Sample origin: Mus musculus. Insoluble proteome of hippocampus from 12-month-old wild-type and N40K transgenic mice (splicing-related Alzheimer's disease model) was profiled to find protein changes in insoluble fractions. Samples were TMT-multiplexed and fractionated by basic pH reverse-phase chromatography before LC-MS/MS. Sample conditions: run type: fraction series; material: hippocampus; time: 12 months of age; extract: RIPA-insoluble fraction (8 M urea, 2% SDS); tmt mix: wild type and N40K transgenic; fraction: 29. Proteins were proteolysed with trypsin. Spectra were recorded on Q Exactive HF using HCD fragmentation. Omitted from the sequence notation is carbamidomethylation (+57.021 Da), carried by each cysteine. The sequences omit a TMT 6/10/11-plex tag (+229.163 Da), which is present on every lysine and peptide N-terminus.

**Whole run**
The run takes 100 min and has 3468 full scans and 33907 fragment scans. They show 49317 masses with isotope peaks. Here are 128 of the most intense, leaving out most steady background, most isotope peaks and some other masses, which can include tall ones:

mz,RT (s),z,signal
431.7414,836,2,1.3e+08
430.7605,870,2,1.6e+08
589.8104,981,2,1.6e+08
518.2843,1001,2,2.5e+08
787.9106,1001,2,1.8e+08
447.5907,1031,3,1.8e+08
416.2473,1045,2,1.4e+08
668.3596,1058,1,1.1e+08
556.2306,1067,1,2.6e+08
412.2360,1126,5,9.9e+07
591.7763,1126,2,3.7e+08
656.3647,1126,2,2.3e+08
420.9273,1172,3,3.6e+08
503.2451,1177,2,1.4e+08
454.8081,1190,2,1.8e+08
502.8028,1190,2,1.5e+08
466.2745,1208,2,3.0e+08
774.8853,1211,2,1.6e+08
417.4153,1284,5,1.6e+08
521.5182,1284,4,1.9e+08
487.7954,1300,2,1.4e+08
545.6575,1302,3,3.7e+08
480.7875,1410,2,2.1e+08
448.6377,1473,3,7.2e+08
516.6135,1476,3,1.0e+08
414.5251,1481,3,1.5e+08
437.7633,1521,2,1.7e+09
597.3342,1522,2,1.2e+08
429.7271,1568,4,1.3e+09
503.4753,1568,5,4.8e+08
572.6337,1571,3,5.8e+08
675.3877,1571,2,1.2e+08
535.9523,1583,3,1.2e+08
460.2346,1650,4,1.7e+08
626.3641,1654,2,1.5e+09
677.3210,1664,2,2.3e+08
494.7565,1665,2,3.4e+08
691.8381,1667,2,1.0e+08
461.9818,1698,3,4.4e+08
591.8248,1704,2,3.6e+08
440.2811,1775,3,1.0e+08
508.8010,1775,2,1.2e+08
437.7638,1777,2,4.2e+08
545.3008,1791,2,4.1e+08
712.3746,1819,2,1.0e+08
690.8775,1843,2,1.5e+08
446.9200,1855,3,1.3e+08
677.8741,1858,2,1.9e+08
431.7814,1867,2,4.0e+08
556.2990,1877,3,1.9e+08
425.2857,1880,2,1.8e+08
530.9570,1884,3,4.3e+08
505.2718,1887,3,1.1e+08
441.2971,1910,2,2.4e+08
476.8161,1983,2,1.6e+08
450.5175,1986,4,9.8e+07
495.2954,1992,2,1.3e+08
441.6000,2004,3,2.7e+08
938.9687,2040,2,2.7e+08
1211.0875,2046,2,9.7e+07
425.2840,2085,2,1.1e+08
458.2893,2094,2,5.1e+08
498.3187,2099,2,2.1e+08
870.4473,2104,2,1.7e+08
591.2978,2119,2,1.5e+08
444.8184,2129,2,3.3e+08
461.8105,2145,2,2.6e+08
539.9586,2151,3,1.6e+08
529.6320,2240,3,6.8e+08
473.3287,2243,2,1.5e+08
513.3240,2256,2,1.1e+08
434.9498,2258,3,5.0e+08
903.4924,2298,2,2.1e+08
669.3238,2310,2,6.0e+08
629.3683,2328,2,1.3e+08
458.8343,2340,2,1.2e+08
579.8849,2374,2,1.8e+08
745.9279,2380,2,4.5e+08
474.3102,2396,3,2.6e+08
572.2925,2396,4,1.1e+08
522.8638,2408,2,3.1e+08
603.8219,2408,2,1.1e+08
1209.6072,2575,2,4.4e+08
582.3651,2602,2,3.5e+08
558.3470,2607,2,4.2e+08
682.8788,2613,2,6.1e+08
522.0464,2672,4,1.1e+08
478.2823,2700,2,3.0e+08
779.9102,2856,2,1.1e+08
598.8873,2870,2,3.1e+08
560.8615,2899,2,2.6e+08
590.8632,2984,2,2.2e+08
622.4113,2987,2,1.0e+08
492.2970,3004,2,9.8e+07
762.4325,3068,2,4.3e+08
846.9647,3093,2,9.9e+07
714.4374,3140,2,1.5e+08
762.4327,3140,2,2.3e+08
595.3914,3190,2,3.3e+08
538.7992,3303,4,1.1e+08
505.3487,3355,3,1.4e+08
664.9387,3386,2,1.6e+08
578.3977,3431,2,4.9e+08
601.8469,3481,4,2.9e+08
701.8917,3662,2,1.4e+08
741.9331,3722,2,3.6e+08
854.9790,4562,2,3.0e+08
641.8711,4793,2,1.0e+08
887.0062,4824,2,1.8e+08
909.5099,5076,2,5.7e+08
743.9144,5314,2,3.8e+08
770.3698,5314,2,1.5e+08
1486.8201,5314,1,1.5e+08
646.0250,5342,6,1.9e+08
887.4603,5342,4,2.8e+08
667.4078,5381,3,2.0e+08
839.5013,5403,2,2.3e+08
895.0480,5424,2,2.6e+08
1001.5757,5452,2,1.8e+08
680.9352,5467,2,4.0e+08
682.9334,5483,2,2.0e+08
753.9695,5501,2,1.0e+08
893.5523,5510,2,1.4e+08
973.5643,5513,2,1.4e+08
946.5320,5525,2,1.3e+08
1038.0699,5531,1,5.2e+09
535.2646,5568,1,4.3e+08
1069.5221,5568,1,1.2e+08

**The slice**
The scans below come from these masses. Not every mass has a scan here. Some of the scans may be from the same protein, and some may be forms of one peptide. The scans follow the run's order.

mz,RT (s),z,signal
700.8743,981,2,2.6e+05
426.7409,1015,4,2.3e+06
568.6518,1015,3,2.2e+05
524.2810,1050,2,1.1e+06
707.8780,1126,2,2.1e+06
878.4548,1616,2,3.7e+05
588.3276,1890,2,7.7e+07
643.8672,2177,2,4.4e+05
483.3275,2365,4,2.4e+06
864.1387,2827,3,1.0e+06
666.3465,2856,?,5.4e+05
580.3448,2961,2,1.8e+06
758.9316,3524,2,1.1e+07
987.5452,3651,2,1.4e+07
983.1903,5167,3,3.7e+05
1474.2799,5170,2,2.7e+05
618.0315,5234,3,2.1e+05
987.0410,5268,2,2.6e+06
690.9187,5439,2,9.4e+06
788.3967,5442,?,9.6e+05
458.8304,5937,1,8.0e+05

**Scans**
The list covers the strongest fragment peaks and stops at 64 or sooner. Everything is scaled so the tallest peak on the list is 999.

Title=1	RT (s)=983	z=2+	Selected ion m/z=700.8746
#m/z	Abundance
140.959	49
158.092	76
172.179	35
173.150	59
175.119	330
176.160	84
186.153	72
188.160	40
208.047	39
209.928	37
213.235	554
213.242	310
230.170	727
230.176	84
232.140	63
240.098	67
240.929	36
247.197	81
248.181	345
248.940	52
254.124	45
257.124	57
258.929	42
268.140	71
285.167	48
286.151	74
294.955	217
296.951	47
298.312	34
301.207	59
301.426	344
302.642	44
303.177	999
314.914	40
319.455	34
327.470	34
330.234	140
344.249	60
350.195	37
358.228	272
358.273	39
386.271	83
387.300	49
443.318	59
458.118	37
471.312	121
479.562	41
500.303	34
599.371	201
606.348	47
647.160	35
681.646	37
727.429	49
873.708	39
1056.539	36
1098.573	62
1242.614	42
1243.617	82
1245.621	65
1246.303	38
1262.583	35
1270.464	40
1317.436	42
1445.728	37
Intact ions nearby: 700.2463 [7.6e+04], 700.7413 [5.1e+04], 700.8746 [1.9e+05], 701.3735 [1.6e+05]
Top hit: QLQQQQDQR (0.99)
Protein: Bromodomain and WD repeat-containing protein 1 (Brwd1, Q921C3)
Matched peaks: 175.12 = y1+ | 303.18 = y2+ | 358.23 = b1+ | 471.31 = b2+ | 599.37 = b3+ | 727.43 = b4+ | 1098.57 = b7+ | 158.09 = y1-NH3+ | 285.17 = y2-H2O+ | 286.15 = y2-NH3+ | 330.23 = a1+ | 443.32 = a2+ | 230.17 = cleaved tag

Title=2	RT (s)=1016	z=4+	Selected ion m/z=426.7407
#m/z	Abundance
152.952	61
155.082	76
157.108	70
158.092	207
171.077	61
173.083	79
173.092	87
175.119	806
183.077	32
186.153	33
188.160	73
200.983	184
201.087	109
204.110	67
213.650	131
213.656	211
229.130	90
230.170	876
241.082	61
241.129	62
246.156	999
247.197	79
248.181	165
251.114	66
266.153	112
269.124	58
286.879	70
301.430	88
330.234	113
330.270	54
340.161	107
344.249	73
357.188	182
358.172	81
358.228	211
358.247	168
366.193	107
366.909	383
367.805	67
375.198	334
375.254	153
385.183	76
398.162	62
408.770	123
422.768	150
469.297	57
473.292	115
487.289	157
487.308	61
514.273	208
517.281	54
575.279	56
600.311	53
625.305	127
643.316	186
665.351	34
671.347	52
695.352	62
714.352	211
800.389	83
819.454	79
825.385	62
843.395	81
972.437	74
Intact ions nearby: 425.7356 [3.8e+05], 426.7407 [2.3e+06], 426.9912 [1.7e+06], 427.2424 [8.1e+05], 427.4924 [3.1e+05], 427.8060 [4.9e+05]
Top hit: QKEEAEREAR (0.99)
Protein: Plectin (Plec, Q9QXS1)
Matched peaks: 175.12 = y1+ | 246.16 = y2+ | 375.20 = y3+ | 266.15 = y4++ | 366.19 = y6++ | 358.23 = b1+ | 358.25 = b2++ | 422.77 = b3++ | 487.29 = b4++ | 157.11 = y1-H2O+ | 158.09 = y1-NH3+ | 229.13 = y2-NH3+ | 357.19 = y3-H2O+ | 358.17 = y3-NH3+ | 514.27 = y4-NH3+ | 643.32 = y5-NH3+ | 714.35 = y6-NH3+ | 843.40 = y7-NH3+ | 972.44 = y8-NH3+ | 665.35 = y9-NH3++ | 330.23 = a1+ | 173.09 = internal EA-CO | 183.08 = internal EA-H2O | 201.09 = internal EA | 469.30 = internal KE-H2O | 487.31 = internal KE | 230.17 = cleaved tag

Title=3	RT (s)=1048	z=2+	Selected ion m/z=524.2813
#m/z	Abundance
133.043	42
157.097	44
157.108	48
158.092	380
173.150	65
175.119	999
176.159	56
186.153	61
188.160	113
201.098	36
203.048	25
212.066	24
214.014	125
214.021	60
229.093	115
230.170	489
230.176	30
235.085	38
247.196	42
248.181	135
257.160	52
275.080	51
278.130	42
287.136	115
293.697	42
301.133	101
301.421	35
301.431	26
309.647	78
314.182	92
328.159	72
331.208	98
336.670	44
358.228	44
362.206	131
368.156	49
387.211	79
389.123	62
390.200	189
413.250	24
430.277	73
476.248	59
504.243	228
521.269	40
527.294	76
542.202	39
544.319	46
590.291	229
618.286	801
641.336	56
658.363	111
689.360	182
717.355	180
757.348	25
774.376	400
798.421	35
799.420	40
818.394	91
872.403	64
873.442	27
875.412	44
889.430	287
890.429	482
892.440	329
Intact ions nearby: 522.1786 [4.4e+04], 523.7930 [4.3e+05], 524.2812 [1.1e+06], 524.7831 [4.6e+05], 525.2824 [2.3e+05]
Top hit: CNNVGVR (0.99)
Protein: Alpha-amylase 1 (Amy1, P00687) (or a close relative)
Matched peaks: 175.12 = y1+ | 331.21 = y3+ | 430.28 = y4+ | 544.32 = y5+ | 658.36 = y6+ | 390.20 = b1+ | 504.24 = b2+ | 618.29 = b3+ | 717.36 = b4+ | 774.38 = b5+ | 873.44 = b6+ | 157.11 = y1-H2O+ | 158.09 = y1-NH3+ | 257.16 = y2-NH3+ | 314.18 = y3-NH3+ | 413.25 = y4-NH3+ | 527.29 = y5-NH3+ | 641.34 = y6-NH3+ | 757.35 = b5-NH3+ | 362.21 = a1+ | 476.25 = a2+ | 590.29 = a3+ | 689.36 = a4+ | 157.10 = internal VG | 201.10 = internal NN-CO | 229.09 = internal NN | 328.16 = internal NNV | 133.04 = C(cam) immonium | 230.17 = cleaved tag

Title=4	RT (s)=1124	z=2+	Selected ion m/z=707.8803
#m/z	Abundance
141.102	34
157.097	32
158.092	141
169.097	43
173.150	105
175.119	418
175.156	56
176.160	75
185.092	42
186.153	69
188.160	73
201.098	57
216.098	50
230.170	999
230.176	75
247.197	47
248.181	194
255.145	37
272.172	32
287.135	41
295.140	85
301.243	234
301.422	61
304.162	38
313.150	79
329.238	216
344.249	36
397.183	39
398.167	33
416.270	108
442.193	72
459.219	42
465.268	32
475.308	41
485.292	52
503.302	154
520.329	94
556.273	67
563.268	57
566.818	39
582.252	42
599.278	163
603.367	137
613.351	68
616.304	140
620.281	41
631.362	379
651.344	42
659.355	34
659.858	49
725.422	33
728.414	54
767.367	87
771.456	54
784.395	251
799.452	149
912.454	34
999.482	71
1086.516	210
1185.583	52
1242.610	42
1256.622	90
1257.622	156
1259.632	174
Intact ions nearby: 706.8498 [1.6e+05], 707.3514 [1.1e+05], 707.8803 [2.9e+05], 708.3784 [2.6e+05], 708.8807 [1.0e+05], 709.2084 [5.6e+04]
Top hit: VSSQPAPSQER (0.99)
Protein: Radial spoke head protein 3 homolog A (Rsph3a, Q3UFY4) (or a close relative)
Matched peaks: 175.12 = y1+ | 304.16 = y2+ | 616.30 = y5+ | 784.40 = y7+ | 912.45 = y8+ | 999.48 = y9+ | 1086.52 = y10+ | 329.24 = b1+ | 416.27 = b2+ | 503.30 = b3+ | 631.36 = b4+ | 728.41 = b5+ | 799.45 = b6+ | 158.09 = y1-NH3+ | 287.14 = y2-NH3+ | 599.28 = y5-NH3+ | 767.37 = y7-NH3+ | 485.29 = b3-H2O+ | 613.35 = b4-H2O+ | 301.24 = a1+ | 475.31 = a3+ | 603.37 = a4+ | 771.46 = a6+ | 141.10 = internal PA-CO | 157.10 = internal PS-CO | 169.10 = internal PA | 185.09 = internal PS | 216.10 = internal SQ | 295.14 = internal SQP-H2O | 313.15 = internal SQP | 442.19 = internal PSQE | 230.17 = cleaved tag

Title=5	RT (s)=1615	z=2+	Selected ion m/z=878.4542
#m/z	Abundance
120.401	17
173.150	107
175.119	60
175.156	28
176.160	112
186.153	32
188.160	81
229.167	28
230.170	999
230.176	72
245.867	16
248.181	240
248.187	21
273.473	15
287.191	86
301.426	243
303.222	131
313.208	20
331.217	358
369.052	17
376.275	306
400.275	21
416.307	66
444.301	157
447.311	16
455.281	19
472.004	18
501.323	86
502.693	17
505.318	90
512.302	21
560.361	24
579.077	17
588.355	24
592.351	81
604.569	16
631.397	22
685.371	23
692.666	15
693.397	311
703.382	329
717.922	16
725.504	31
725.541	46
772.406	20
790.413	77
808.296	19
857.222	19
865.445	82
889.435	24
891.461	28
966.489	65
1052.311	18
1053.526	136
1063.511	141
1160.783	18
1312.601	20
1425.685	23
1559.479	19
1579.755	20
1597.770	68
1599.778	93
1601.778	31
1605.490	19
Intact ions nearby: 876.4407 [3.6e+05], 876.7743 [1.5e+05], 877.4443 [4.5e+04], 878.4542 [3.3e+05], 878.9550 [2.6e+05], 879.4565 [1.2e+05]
Top hit: TLGSDSTGDTSEK (0.99)
Protein: Splicing regulator ARVCF (Arvcf, P98203)
Matched peaks: 376.28 = y1+ | 505.32 = y2+ | 592.35 = y3+ | 693.40 = y4+ | 865.45 = y6+ | 966.49 = y7+ | 1053.53 = y8+ | 1312.60 = y11+ | 1425.69 = y12+ | 331.22 = b1+ | 444.30 = b2+ | 501.32 = b3+ | 588.36 = b4+ | 703.38 = b5+ | 790.41 = b6+ | 891.46 = b7+ | 1063.51 = b9+ | 685.37 = b5-H2O+ | 772.41 = b6-H2O+ | 303.22 = a1+ | 416.31 = a2+ | 560.36 = a4+ | 230.17 = cleaved tag

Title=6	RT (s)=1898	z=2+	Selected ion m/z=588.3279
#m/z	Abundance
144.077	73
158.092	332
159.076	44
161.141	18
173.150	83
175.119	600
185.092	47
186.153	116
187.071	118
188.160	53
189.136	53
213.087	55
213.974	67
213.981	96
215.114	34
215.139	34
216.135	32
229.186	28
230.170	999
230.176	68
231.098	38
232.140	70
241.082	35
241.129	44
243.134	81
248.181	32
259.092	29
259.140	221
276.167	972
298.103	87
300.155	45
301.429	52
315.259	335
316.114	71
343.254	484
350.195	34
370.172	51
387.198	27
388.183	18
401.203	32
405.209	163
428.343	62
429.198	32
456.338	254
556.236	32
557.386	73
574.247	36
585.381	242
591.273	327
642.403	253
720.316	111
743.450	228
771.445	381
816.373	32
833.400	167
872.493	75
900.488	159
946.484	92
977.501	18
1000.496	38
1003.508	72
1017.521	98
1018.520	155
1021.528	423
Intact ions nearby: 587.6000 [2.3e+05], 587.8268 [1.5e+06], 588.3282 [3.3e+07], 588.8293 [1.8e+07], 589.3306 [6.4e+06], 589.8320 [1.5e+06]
Top hit: LLEGEETR (0.99)
Protein: Neurofilament medium polypeptide (Nefm, P08553) (or a close relative)
Matched peaks: 175.12 = y1+ | 276.17 = y2+ | 405.21 = y3+ | 591.27 = y5+ | 720.32 = y6+ | 833.40 = y7+ | 343.25 = b1+ | 456.34 = b2+ | 585.38 = b3+ | 642.40 = b4+ | 771.45 = b5+ | 900.49 = b6+ | 158.09 = y1-NH3+ | 259.14 = y2-NH3+ | 387.20 = y3-H2O+ | 388.18 = y3-NH3+ | 574.25 = y5-NH3+ | 816.37 = y7-NH3+ | 315.26 = a1+ | 428.34 = a2+ | 557.39 = a3+ | 743.45 = a5+ | 872.49 = a6+ | 159.08 = internal EG-CO | 187.07 = internal EG | 213.09 = internal ET-H2O | 215.14 = internal LE-CO | 231.10 = internal ET | 241.08 = internal EE-H2O | 243.13 = internal LE | 259.09 = internal EE | 298.10 = internal EGE-H2O | 300.16 = internal LEG | 316.11 = internal EGE | 429.20 = internal LEGE | 230.17 = cleaved tag

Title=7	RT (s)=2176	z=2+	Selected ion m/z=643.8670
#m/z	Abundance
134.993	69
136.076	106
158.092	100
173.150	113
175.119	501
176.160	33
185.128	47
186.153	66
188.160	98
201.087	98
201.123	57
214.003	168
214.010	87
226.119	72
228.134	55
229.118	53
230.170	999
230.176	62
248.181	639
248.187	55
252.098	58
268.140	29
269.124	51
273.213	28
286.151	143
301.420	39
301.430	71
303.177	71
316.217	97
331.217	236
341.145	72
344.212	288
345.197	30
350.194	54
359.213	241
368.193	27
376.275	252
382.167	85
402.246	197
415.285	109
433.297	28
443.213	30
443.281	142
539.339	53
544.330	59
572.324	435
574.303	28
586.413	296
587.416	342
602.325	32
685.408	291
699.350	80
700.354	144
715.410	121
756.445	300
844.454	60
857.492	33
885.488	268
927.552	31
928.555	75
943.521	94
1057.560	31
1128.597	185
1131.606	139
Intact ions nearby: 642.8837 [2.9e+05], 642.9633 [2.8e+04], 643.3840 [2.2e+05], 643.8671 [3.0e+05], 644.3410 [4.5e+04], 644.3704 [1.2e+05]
Top hit: NVELAEVQR (0.99)
Protein: Radial spoke head protein 3 homolog A (Rsph3a, Q3UFY4) (or a close relative)
Matched peaks: 175.12 = y1+ | 303.18 = y2+ | 402.25 = y3+ | 602.33 = y5+ | 715.41 = y6+ | 844.45 = y7+ | 943.52 = y8+ | 344.21 = b1+ | 443.28 = b2+ | 572.32 = b3+ | 685.41 = b4+ | 756.45 = b5+ | 885.49 = b6+ | 158.09 = y1-NH3+ | 286.15 = y2-NH3+ | 316.22 = a1+ | 415.29 = a2+ | 544.33 = a3+ | 857.49 = a6+ | 443.21 = internal ELAE | 230.17 = cleaved tag

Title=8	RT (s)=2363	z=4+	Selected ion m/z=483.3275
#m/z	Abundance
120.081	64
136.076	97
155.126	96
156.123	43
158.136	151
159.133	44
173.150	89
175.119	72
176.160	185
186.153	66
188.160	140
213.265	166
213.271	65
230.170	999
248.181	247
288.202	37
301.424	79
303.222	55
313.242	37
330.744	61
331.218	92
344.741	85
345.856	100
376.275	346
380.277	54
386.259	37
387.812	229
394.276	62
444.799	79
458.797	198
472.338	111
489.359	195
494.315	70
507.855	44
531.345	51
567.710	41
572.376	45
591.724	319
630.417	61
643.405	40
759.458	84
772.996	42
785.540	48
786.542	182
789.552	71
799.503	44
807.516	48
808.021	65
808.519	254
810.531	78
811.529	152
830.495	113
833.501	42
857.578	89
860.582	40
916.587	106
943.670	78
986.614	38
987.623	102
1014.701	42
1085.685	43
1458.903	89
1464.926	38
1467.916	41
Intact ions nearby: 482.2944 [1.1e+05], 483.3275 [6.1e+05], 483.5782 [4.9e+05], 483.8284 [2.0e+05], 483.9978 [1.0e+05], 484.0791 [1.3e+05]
Top hit: TKVEAPKLK (0.99)
Protein: Neurofilament medium polypeptide (Nefm, P08553)
Matched peaks: 376.28 = y1+ | 489.36 = y2+ | 943.67 = y4+ | 472.34 = y4++ | 1014.70 = y5+ | 507.86 = y5++ | 572.38 = y6++ | 331.22 = b1+ | 344.74 = b2++ | 394.28 = b3++ | 916.59 = b4+ | 458.80 = b4++ | 987.62 = b5+ | 494.32 = b5++ | 303.22 = a1+ | 230.17 = cleaved tag

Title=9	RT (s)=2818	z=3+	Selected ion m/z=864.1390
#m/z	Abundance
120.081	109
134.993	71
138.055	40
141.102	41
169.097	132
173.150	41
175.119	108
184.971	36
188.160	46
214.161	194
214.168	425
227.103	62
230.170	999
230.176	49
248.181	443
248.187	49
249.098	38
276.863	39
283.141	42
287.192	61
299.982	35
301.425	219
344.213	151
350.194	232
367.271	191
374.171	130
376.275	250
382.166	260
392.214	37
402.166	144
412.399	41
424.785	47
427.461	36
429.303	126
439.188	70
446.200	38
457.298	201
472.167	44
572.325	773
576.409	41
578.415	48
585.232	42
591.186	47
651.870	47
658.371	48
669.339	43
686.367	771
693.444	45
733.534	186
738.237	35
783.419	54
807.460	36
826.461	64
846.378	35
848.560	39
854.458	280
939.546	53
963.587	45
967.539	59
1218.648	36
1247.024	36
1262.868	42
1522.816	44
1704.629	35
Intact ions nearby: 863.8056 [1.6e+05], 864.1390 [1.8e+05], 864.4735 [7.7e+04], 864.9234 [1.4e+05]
Top hit: no reliable match
Some peaks fit a peptide that may have been co-isolated: GGIDNPAITSDQEVDDKK [z=3] - 344.21 = b2+ | 376.28 = y1+ | 457.30 = b3+ | 572.33 = b4+ | 686.37 = b5+ | 733.53 = y2+ | 783.42 = b6+ | 848.56 = y3+ | 854.46 = b7+ | 963.59 = y4+ | 967.54 = b8+

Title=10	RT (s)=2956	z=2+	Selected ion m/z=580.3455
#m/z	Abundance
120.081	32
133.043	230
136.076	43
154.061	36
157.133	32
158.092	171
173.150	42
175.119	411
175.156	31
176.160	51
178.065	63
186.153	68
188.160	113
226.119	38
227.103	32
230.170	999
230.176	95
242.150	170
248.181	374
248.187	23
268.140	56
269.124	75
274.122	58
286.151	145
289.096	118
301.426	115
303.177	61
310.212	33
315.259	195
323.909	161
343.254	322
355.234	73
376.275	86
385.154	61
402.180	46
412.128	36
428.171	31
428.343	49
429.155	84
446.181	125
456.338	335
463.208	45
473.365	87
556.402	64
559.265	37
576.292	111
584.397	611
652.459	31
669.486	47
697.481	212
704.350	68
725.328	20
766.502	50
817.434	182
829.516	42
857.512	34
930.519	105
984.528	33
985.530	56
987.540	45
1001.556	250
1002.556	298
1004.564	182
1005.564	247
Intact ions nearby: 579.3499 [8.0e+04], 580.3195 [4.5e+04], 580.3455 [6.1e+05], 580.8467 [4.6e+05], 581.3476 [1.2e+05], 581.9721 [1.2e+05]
Top hit: LLQLCQR (0.50) / LLQICQR (0.50)
Mass alone cannot separate the I and L versions.
Protein: Bromodomain and WD repeat-containing protein 1 (Brwd1, Q921C3) (or a close relative)
Matched peaks (best match): 175.12 = y1+ | 303.18 = y2+ | 463.21 = y3+ | 576.29 = y4+ | 704.35 = y5+ | 817.43 = y6+ | 343.25 = b1+ | 456.34 = b2+ | 584.40 = b3+ | 697.48 = b4+ | 857.51 = b5+ | 158.09 = y1-NH3+ | 286.15 = y2-NH3+ | 446.18 = y3-NH3+ | 559.27 = y4-NH3+ | 315.26 = a1+ | 428.34 = a2+ | 556.40 = a3+ | 669.49 = a4+ | 829.52 = a5+ | 355.23 = internal LQL | 402.18 = internal QLC | 133.04 = C(cam) immonium | 230.17 = cleaved tag

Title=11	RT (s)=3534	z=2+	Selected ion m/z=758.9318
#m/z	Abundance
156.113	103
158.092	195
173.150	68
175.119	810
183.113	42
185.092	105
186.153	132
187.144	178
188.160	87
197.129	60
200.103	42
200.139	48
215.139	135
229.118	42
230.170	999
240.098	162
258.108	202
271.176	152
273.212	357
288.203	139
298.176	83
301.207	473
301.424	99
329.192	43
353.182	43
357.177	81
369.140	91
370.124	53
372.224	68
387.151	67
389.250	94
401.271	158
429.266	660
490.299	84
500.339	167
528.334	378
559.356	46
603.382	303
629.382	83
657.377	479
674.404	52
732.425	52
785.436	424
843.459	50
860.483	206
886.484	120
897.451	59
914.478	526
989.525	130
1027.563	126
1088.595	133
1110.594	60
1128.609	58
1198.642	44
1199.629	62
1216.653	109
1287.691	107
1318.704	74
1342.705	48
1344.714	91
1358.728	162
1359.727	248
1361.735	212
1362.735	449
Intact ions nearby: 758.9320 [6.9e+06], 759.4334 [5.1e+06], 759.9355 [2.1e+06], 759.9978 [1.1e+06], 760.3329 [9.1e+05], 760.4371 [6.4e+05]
Top hit: AQVEQELTTLR (0.99)
Protein: Plectin (Plec, Q9QXS1)
Matched peaks: 175.12 = y1+ | 288.20 = y2+ | 389.25 = y3+ | 490.30 = y4+ | 603.38 = y5+ | 732.43 = y6+ | 860.48 = y7+ | 989.53 = y8+ | 1088.60 = y9+ | 1216.65 = y10+ | 301.21 = b1+ | 429.27 = b2+ | 528.33 = b3+ | 657.38 = b4+ | 785.44 = b5+ | 914.48 = b6+ | 1027.56 = b7+ | 1128.61 = b8+ | 158.09 = y1-NH3+ | 271.18 = y2-NH3+ | 372.22 = y3-NH3+ | 843.46 = y7-NH3+ | 1198.64 = y10-H2O+ | 1199.63 = y10-NH3+ | 897.45 = b6-NH3+ | 1110.59 = b8-H2O+ | 273.21 = a1+ | 401.27 = a2+ | 500.34 = a3+ | 629.38 = a4+ | 886.48 = a6+ | 187.14 = internal LT-CO | 197.13 = internal LT-H2O | 215.14 = internal LT | 229.12 = internal VE | 240.10 = internal EQ-H2O | 258.11 = internal EQ | 357.18 = internal QVE | 369.14 = internal EQE-H2O | 387.15 = internal EQE | 230.17 = cleaved tag

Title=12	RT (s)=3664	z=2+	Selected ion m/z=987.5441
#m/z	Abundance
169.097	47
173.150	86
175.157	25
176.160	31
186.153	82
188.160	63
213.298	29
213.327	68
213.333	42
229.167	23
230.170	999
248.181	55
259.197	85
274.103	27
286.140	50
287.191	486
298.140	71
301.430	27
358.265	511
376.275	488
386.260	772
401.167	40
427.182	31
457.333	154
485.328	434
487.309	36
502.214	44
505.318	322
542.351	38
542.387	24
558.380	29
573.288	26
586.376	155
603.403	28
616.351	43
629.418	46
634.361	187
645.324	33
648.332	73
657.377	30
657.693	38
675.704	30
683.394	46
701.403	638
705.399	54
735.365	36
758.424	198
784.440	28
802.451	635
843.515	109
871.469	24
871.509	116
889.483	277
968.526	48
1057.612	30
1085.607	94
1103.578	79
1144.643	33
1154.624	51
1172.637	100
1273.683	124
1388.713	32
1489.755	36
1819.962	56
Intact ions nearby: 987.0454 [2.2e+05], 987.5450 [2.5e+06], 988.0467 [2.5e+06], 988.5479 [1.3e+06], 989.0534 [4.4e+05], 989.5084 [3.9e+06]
Top hit: GVVTN[Deamidated]GLDVSPAEEK (0.99)
Protein: Neurofilament medium polypeptide (Nefm, P08553)
Matched peaks: 376.28 = y1+ | 505.32 = y2+ | 634.36 = y3+ | 705.40 = y4+ | 802.45 = y5+ | 889.48 = y6+ | 1103.58 = y8+ | 1273.68 = y10+ | 1388.71 = y11+ | 1489.76 = y12+ | 287.19 = b1+ | 386.26 = b2+ | 485.33 = b3+ | 586.38 = b4+ | 701.40 = b5+ | 758.42 = b6+ | 871.51 = b7+ | 1085.61 = b9+ | 1172.64 = b10+ | 487.31 = y2-H2O+ | 616.35 = y3-H2O+ | 784.44 = y5-H2O+ | 871.47 = y6-H2O+ | 683.39 = b5-H2O+ | 968.53 = b8-H2O+ | 1154.62 = b10-H2O+ | 259.20 = a1+ | 358.27 = a2+ | 457.33 = a3+ | 558.38 = a4+ | 843.52 = a7+ | 1057.61 = a9+ | 1144.64 = a10+ | 169.10 = internal PA | 274.10 = internal TN[Deamidated]G | 286.14 = internal N[Deamidated]GL | 298.14 = internal PAE | 401.17 = internal N[Deamidated]GLD | 427.18 = internal PAEE | 230.17 = cleaved tag

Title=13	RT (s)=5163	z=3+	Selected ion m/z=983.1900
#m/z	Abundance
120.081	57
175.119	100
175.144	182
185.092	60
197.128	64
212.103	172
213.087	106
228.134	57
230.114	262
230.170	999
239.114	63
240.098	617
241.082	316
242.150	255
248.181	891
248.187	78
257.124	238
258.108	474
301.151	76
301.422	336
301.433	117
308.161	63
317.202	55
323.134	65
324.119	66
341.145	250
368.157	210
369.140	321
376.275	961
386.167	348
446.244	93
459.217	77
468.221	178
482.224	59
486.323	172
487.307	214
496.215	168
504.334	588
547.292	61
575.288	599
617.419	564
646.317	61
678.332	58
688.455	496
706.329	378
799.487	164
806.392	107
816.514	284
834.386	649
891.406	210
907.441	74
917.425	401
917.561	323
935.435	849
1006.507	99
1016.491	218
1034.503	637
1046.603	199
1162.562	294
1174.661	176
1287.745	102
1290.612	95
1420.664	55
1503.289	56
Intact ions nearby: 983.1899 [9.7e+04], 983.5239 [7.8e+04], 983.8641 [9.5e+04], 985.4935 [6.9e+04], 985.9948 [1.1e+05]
Top hit: SEEMQTVQQEQILQETQALQK (0.99)
Protein: Plectin (Plec, Q9QXS1)
Matched peaks: 376.28 = y1+ | 504.33 = y2+ | 617.42 = y3+ | 688.46 = y4+ | 816.51 = y5+ | 917.56 = y6+ | 1046.60 = y7+ | 1174.66 = y8+ | 1287.75 = y9+ | 317.20 = b1+ | 446.24 = b2+ | 575.29 = b3+ | 706.33 = b4+ | 834.39 = b5+ | 935.44 = b6+ | 1034.50 = b7+ | 1162.56 = b8+ | 1290.61 = b9+ | 486.32 = y2-H2O+ | 487.31 = y2-NH3+ | 799.49 = y5-NH3+ | 917.43 = b6-H2O+ | 1016.49 = b7-H2O+ | 547.29 = a3+ | 678.33 = a4+ | 806.39 = a5+ | 907.44 = a6+ | 1006.51 = a7+ | 212.10 = internal QT-H2O | 228.13 = internal VQ | 230.11 = internal QT | 240.10 = internal QE-H2O | 242.15 = internal QI | 257.12 = internal QQ | 258.11 = internal QE | 301.15 = internal TQA | 368.16 = internal QQE-H2O | 386.17 = internal QQE | 230.17 = cleaved tag

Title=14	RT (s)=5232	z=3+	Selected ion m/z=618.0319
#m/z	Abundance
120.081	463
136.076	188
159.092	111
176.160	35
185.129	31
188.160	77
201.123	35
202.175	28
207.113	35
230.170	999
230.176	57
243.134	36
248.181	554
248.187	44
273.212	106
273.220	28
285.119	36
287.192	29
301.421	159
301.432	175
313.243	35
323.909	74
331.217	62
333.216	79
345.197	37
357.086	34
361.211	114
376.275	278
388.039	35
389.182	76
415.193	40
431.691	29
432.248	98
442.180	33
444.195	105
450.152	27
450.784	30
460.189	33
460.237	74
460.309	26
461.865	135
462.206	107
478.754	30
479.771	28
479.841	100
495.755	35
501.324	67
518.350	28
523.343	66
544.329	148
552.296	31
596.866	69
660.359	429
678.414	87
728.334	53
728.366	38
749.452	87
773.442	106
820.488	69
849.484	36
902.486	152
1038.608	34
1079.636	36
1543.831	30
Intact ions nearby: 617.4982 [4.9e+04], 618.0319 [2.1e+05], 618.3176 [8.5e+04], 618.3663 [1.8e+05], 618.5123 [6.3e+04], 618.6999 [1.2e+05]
Top hit: MALDIEIAAYRK (0.99)
Protein: Neurofilament medium polypeptide (Nefm, P08553) (or a close relative)
Matched peaks: 376.28 = y1+ | 1079.64 = y7+ | 596.87 = y8++ | 361.21 = b1+ | 432.25 = b2+ | 660.36 = b4+ | 773.44 = b5+ | 902.49 = b6+ | 678.41 = y3-NH3+ | 749.45 = y4-NH3+ | 820.49 = y5-NH3+ | 333.22 = a1+ | 136.08 = Y immonium | 230.17 = cleaved tag

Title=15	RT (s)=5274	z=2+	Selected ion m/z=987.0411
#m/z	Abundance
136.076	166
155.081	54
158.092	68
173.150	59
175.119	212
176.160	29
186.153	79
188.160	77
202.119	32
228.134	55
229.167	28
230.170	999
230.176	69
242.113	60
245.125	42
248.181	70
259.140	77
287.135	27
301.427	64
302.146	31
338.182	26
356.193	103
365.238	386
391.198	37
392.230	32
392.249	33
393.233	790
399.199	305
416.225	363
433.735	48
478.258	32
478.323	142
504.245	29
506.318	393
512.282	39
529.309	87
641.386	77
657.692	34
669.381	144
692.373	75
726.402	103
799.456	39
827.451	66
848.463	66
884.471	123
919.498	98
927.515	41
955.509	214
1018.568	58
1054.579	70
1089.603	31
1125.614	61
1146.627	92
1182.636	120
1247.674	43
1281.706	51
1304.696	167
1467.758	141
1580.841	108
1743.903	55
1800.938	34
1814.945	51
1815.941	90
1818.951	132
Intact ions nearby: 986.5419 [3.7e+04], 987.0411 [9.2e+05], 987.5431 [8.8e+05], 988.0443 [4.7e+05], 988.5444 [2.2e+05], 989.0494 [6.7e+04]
Top hit: YLYGTGAVAGVYLPGSR (0.99)
Protein: Plectin (Plec, Q9QXS1)
Matched peaks: 175.12 = y1+ | 416.23 = y4+ | 529.31 = y5+ | 692.37 = y6+ | 848.46 = y8+ | 919.50 = y9+ | 1018.57 = y10+ | 1089.60 = y11+ | 1146.63 = y12+ | 1247.67 = y13+ | 1304.70 = y14+ | 1467.76 = y15+ | 1580.84 = y16+ | 393.23 = b1+ | 506.32 = b2+ | 669.38 = b3+ | 726.40 = b4+ | 827.45 = b5+ | 884.47 = b6+ | 955.51 = b7+ | 1054.58 = b8+ | 1125.61 = b9+ | 1182.64 = b10+ | 1281.71 = b11+ | 158.09 = y1-NH3+ | 245.13 = y2-NH3+ | 302.15 = y3-NH3+ | 399.20 = y4-NH3+ | 512.28 = y5-NH3+ | 365.24 = a1+ | 478.32 = a2+ | 641.39 = a3+ | 799.46 = a5+ | 927.52 = a7+ | 155.08 = internal PG | 228.13 = internal GAV | 242.11 = internal PGS | 287.14 = internal GTGA | 391.20 = internal AGVY | 136.08 = Y immonium | 230.17 = cleaved tag

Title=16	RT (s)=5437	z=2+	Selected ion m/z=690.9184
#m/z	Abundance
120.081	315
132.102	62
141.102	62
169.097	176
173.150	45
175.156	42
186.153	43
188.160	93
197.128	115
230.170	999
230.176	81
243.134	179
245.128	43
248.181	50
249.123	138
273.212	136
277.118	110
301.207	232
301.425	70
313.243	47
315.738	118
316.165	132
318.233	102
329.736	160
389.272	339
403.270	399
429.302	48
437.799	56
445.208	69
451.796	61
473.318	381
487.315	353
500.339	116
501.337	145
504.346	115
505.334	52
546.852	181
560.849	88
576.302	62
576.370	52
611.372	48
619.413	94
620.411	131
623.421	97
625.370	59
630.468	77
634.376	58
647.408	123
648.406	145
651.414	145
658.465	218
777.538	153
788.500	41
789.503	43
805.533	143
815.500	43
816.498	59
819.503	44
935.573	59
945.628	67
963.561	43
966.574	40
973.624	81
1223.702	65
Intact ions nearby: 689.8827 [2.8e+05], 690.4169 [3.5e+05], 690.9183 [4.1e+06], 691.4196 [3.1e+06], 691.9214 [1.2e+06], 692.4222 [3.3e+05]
Top hit: AKFPAFEL (0.99)
Protein: Glutathione S-transferase LANCL1 (Lancl1, O89112)
Matched peaks: 132.10 = y1+ | 576.30 = y5+ | 301.21 = b1+ | 658.47 = b2+ | 805.53 = b3+ | 451.80 = b4++ | 973.62 = b5+ | 487.32 = b5++ | 560.85 = b6++ | 625.37 = b7++ | 243.13 = y2-H2O+ | 788.50 = b3-NH3+ | 273.21 = a1+ | 630.47 = a2+ | 777.54 = a3+ | 945.63 = a5+ | 316.17 = internal FPA | 445.21 = internal PAFE | 120.08 = F immonium | 230.17 = cleaved tag

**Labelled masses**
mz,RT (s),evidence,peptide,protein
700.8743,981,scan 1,QLQQQQDQR,Brwd1
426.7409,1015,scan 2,QKEEAEREAR,Plec
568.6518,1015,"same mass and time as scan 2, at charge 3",QKEEAEREAR,Plec
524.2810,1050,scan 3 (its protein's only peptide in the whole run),CNNVGVR,Amy1 (or a close relative) (rests on one peptide)
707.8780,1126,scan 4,VSSQPAPSQER,Rsph3a (or a close relative)
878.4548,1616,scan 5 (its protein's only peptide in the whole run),TLGSDSTGDTSEK,Arvcf (rests on one peptide)
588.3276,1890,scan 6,LLEGEETR,Nefm (or a close relative)
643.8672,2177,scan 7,NVELAEVQR,Rsph3a (or a close relative)
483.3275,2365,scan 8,TKVEAPKLK,Nefm
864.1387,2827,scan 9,unlabelled,-
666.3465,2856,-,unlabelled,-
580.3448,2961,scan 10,LLQLCQR (I or L uncertain),Brwd1 (or a close relative)
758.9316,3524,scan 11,AQVEQELTTLR,Plec
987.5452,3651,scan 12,GVVTN[Deamidated]GLDVSPAEEK,Nefm
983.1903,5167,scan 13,SEEMQTVQQEQILQETQALQK,Plec
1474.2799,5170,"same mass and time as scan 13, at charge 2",SEEMQTVQQEQILQETQALQK,Plec
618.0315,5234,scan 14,MALDIEIAAYRK,Nefm (or a close relative)
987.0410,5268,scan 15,YLYGTGAVAGVYLPGSR,Plec
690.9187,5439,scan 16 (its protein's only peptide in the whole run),AKFPAFEL,Lancl1 (rests on one peptide)
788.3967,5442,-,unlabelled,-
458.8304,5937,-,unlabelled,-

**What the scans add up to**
- Scans 1 and 10: 2 peptides of Bromodomain and WD repeat-containing protein 1 (Brwd1, Q921C3). These scans cover residues 78-84 and 661-669 of its 2304 residues. 1 of the peptides could also come from a close relative.
- Scans 2, 11, 13 and 15: 4 peptides of Plectin (Plec, Q9QXS1). These scans cover residues 1810-1819, 2327-2337, 2618-2638 and 3829-3845 of its 4691 residues.
- Scans 4 and 7: 2 peptides of Radial spoke head protein 3 homolog A (Rsph3a, Q3UFY4). These scans cover residues 338-346 and 494-504 of its 516 residues. Each could also come from a close relative.
- Scans 6, 8, 12 and 14: 4 peptides of Neurofilament medium polypeptide (Nefm, P08553). These scans cover residues 390-409, 438-446 and 760-774 of its 848 residues. 2 of the peptides could also come from a close relative.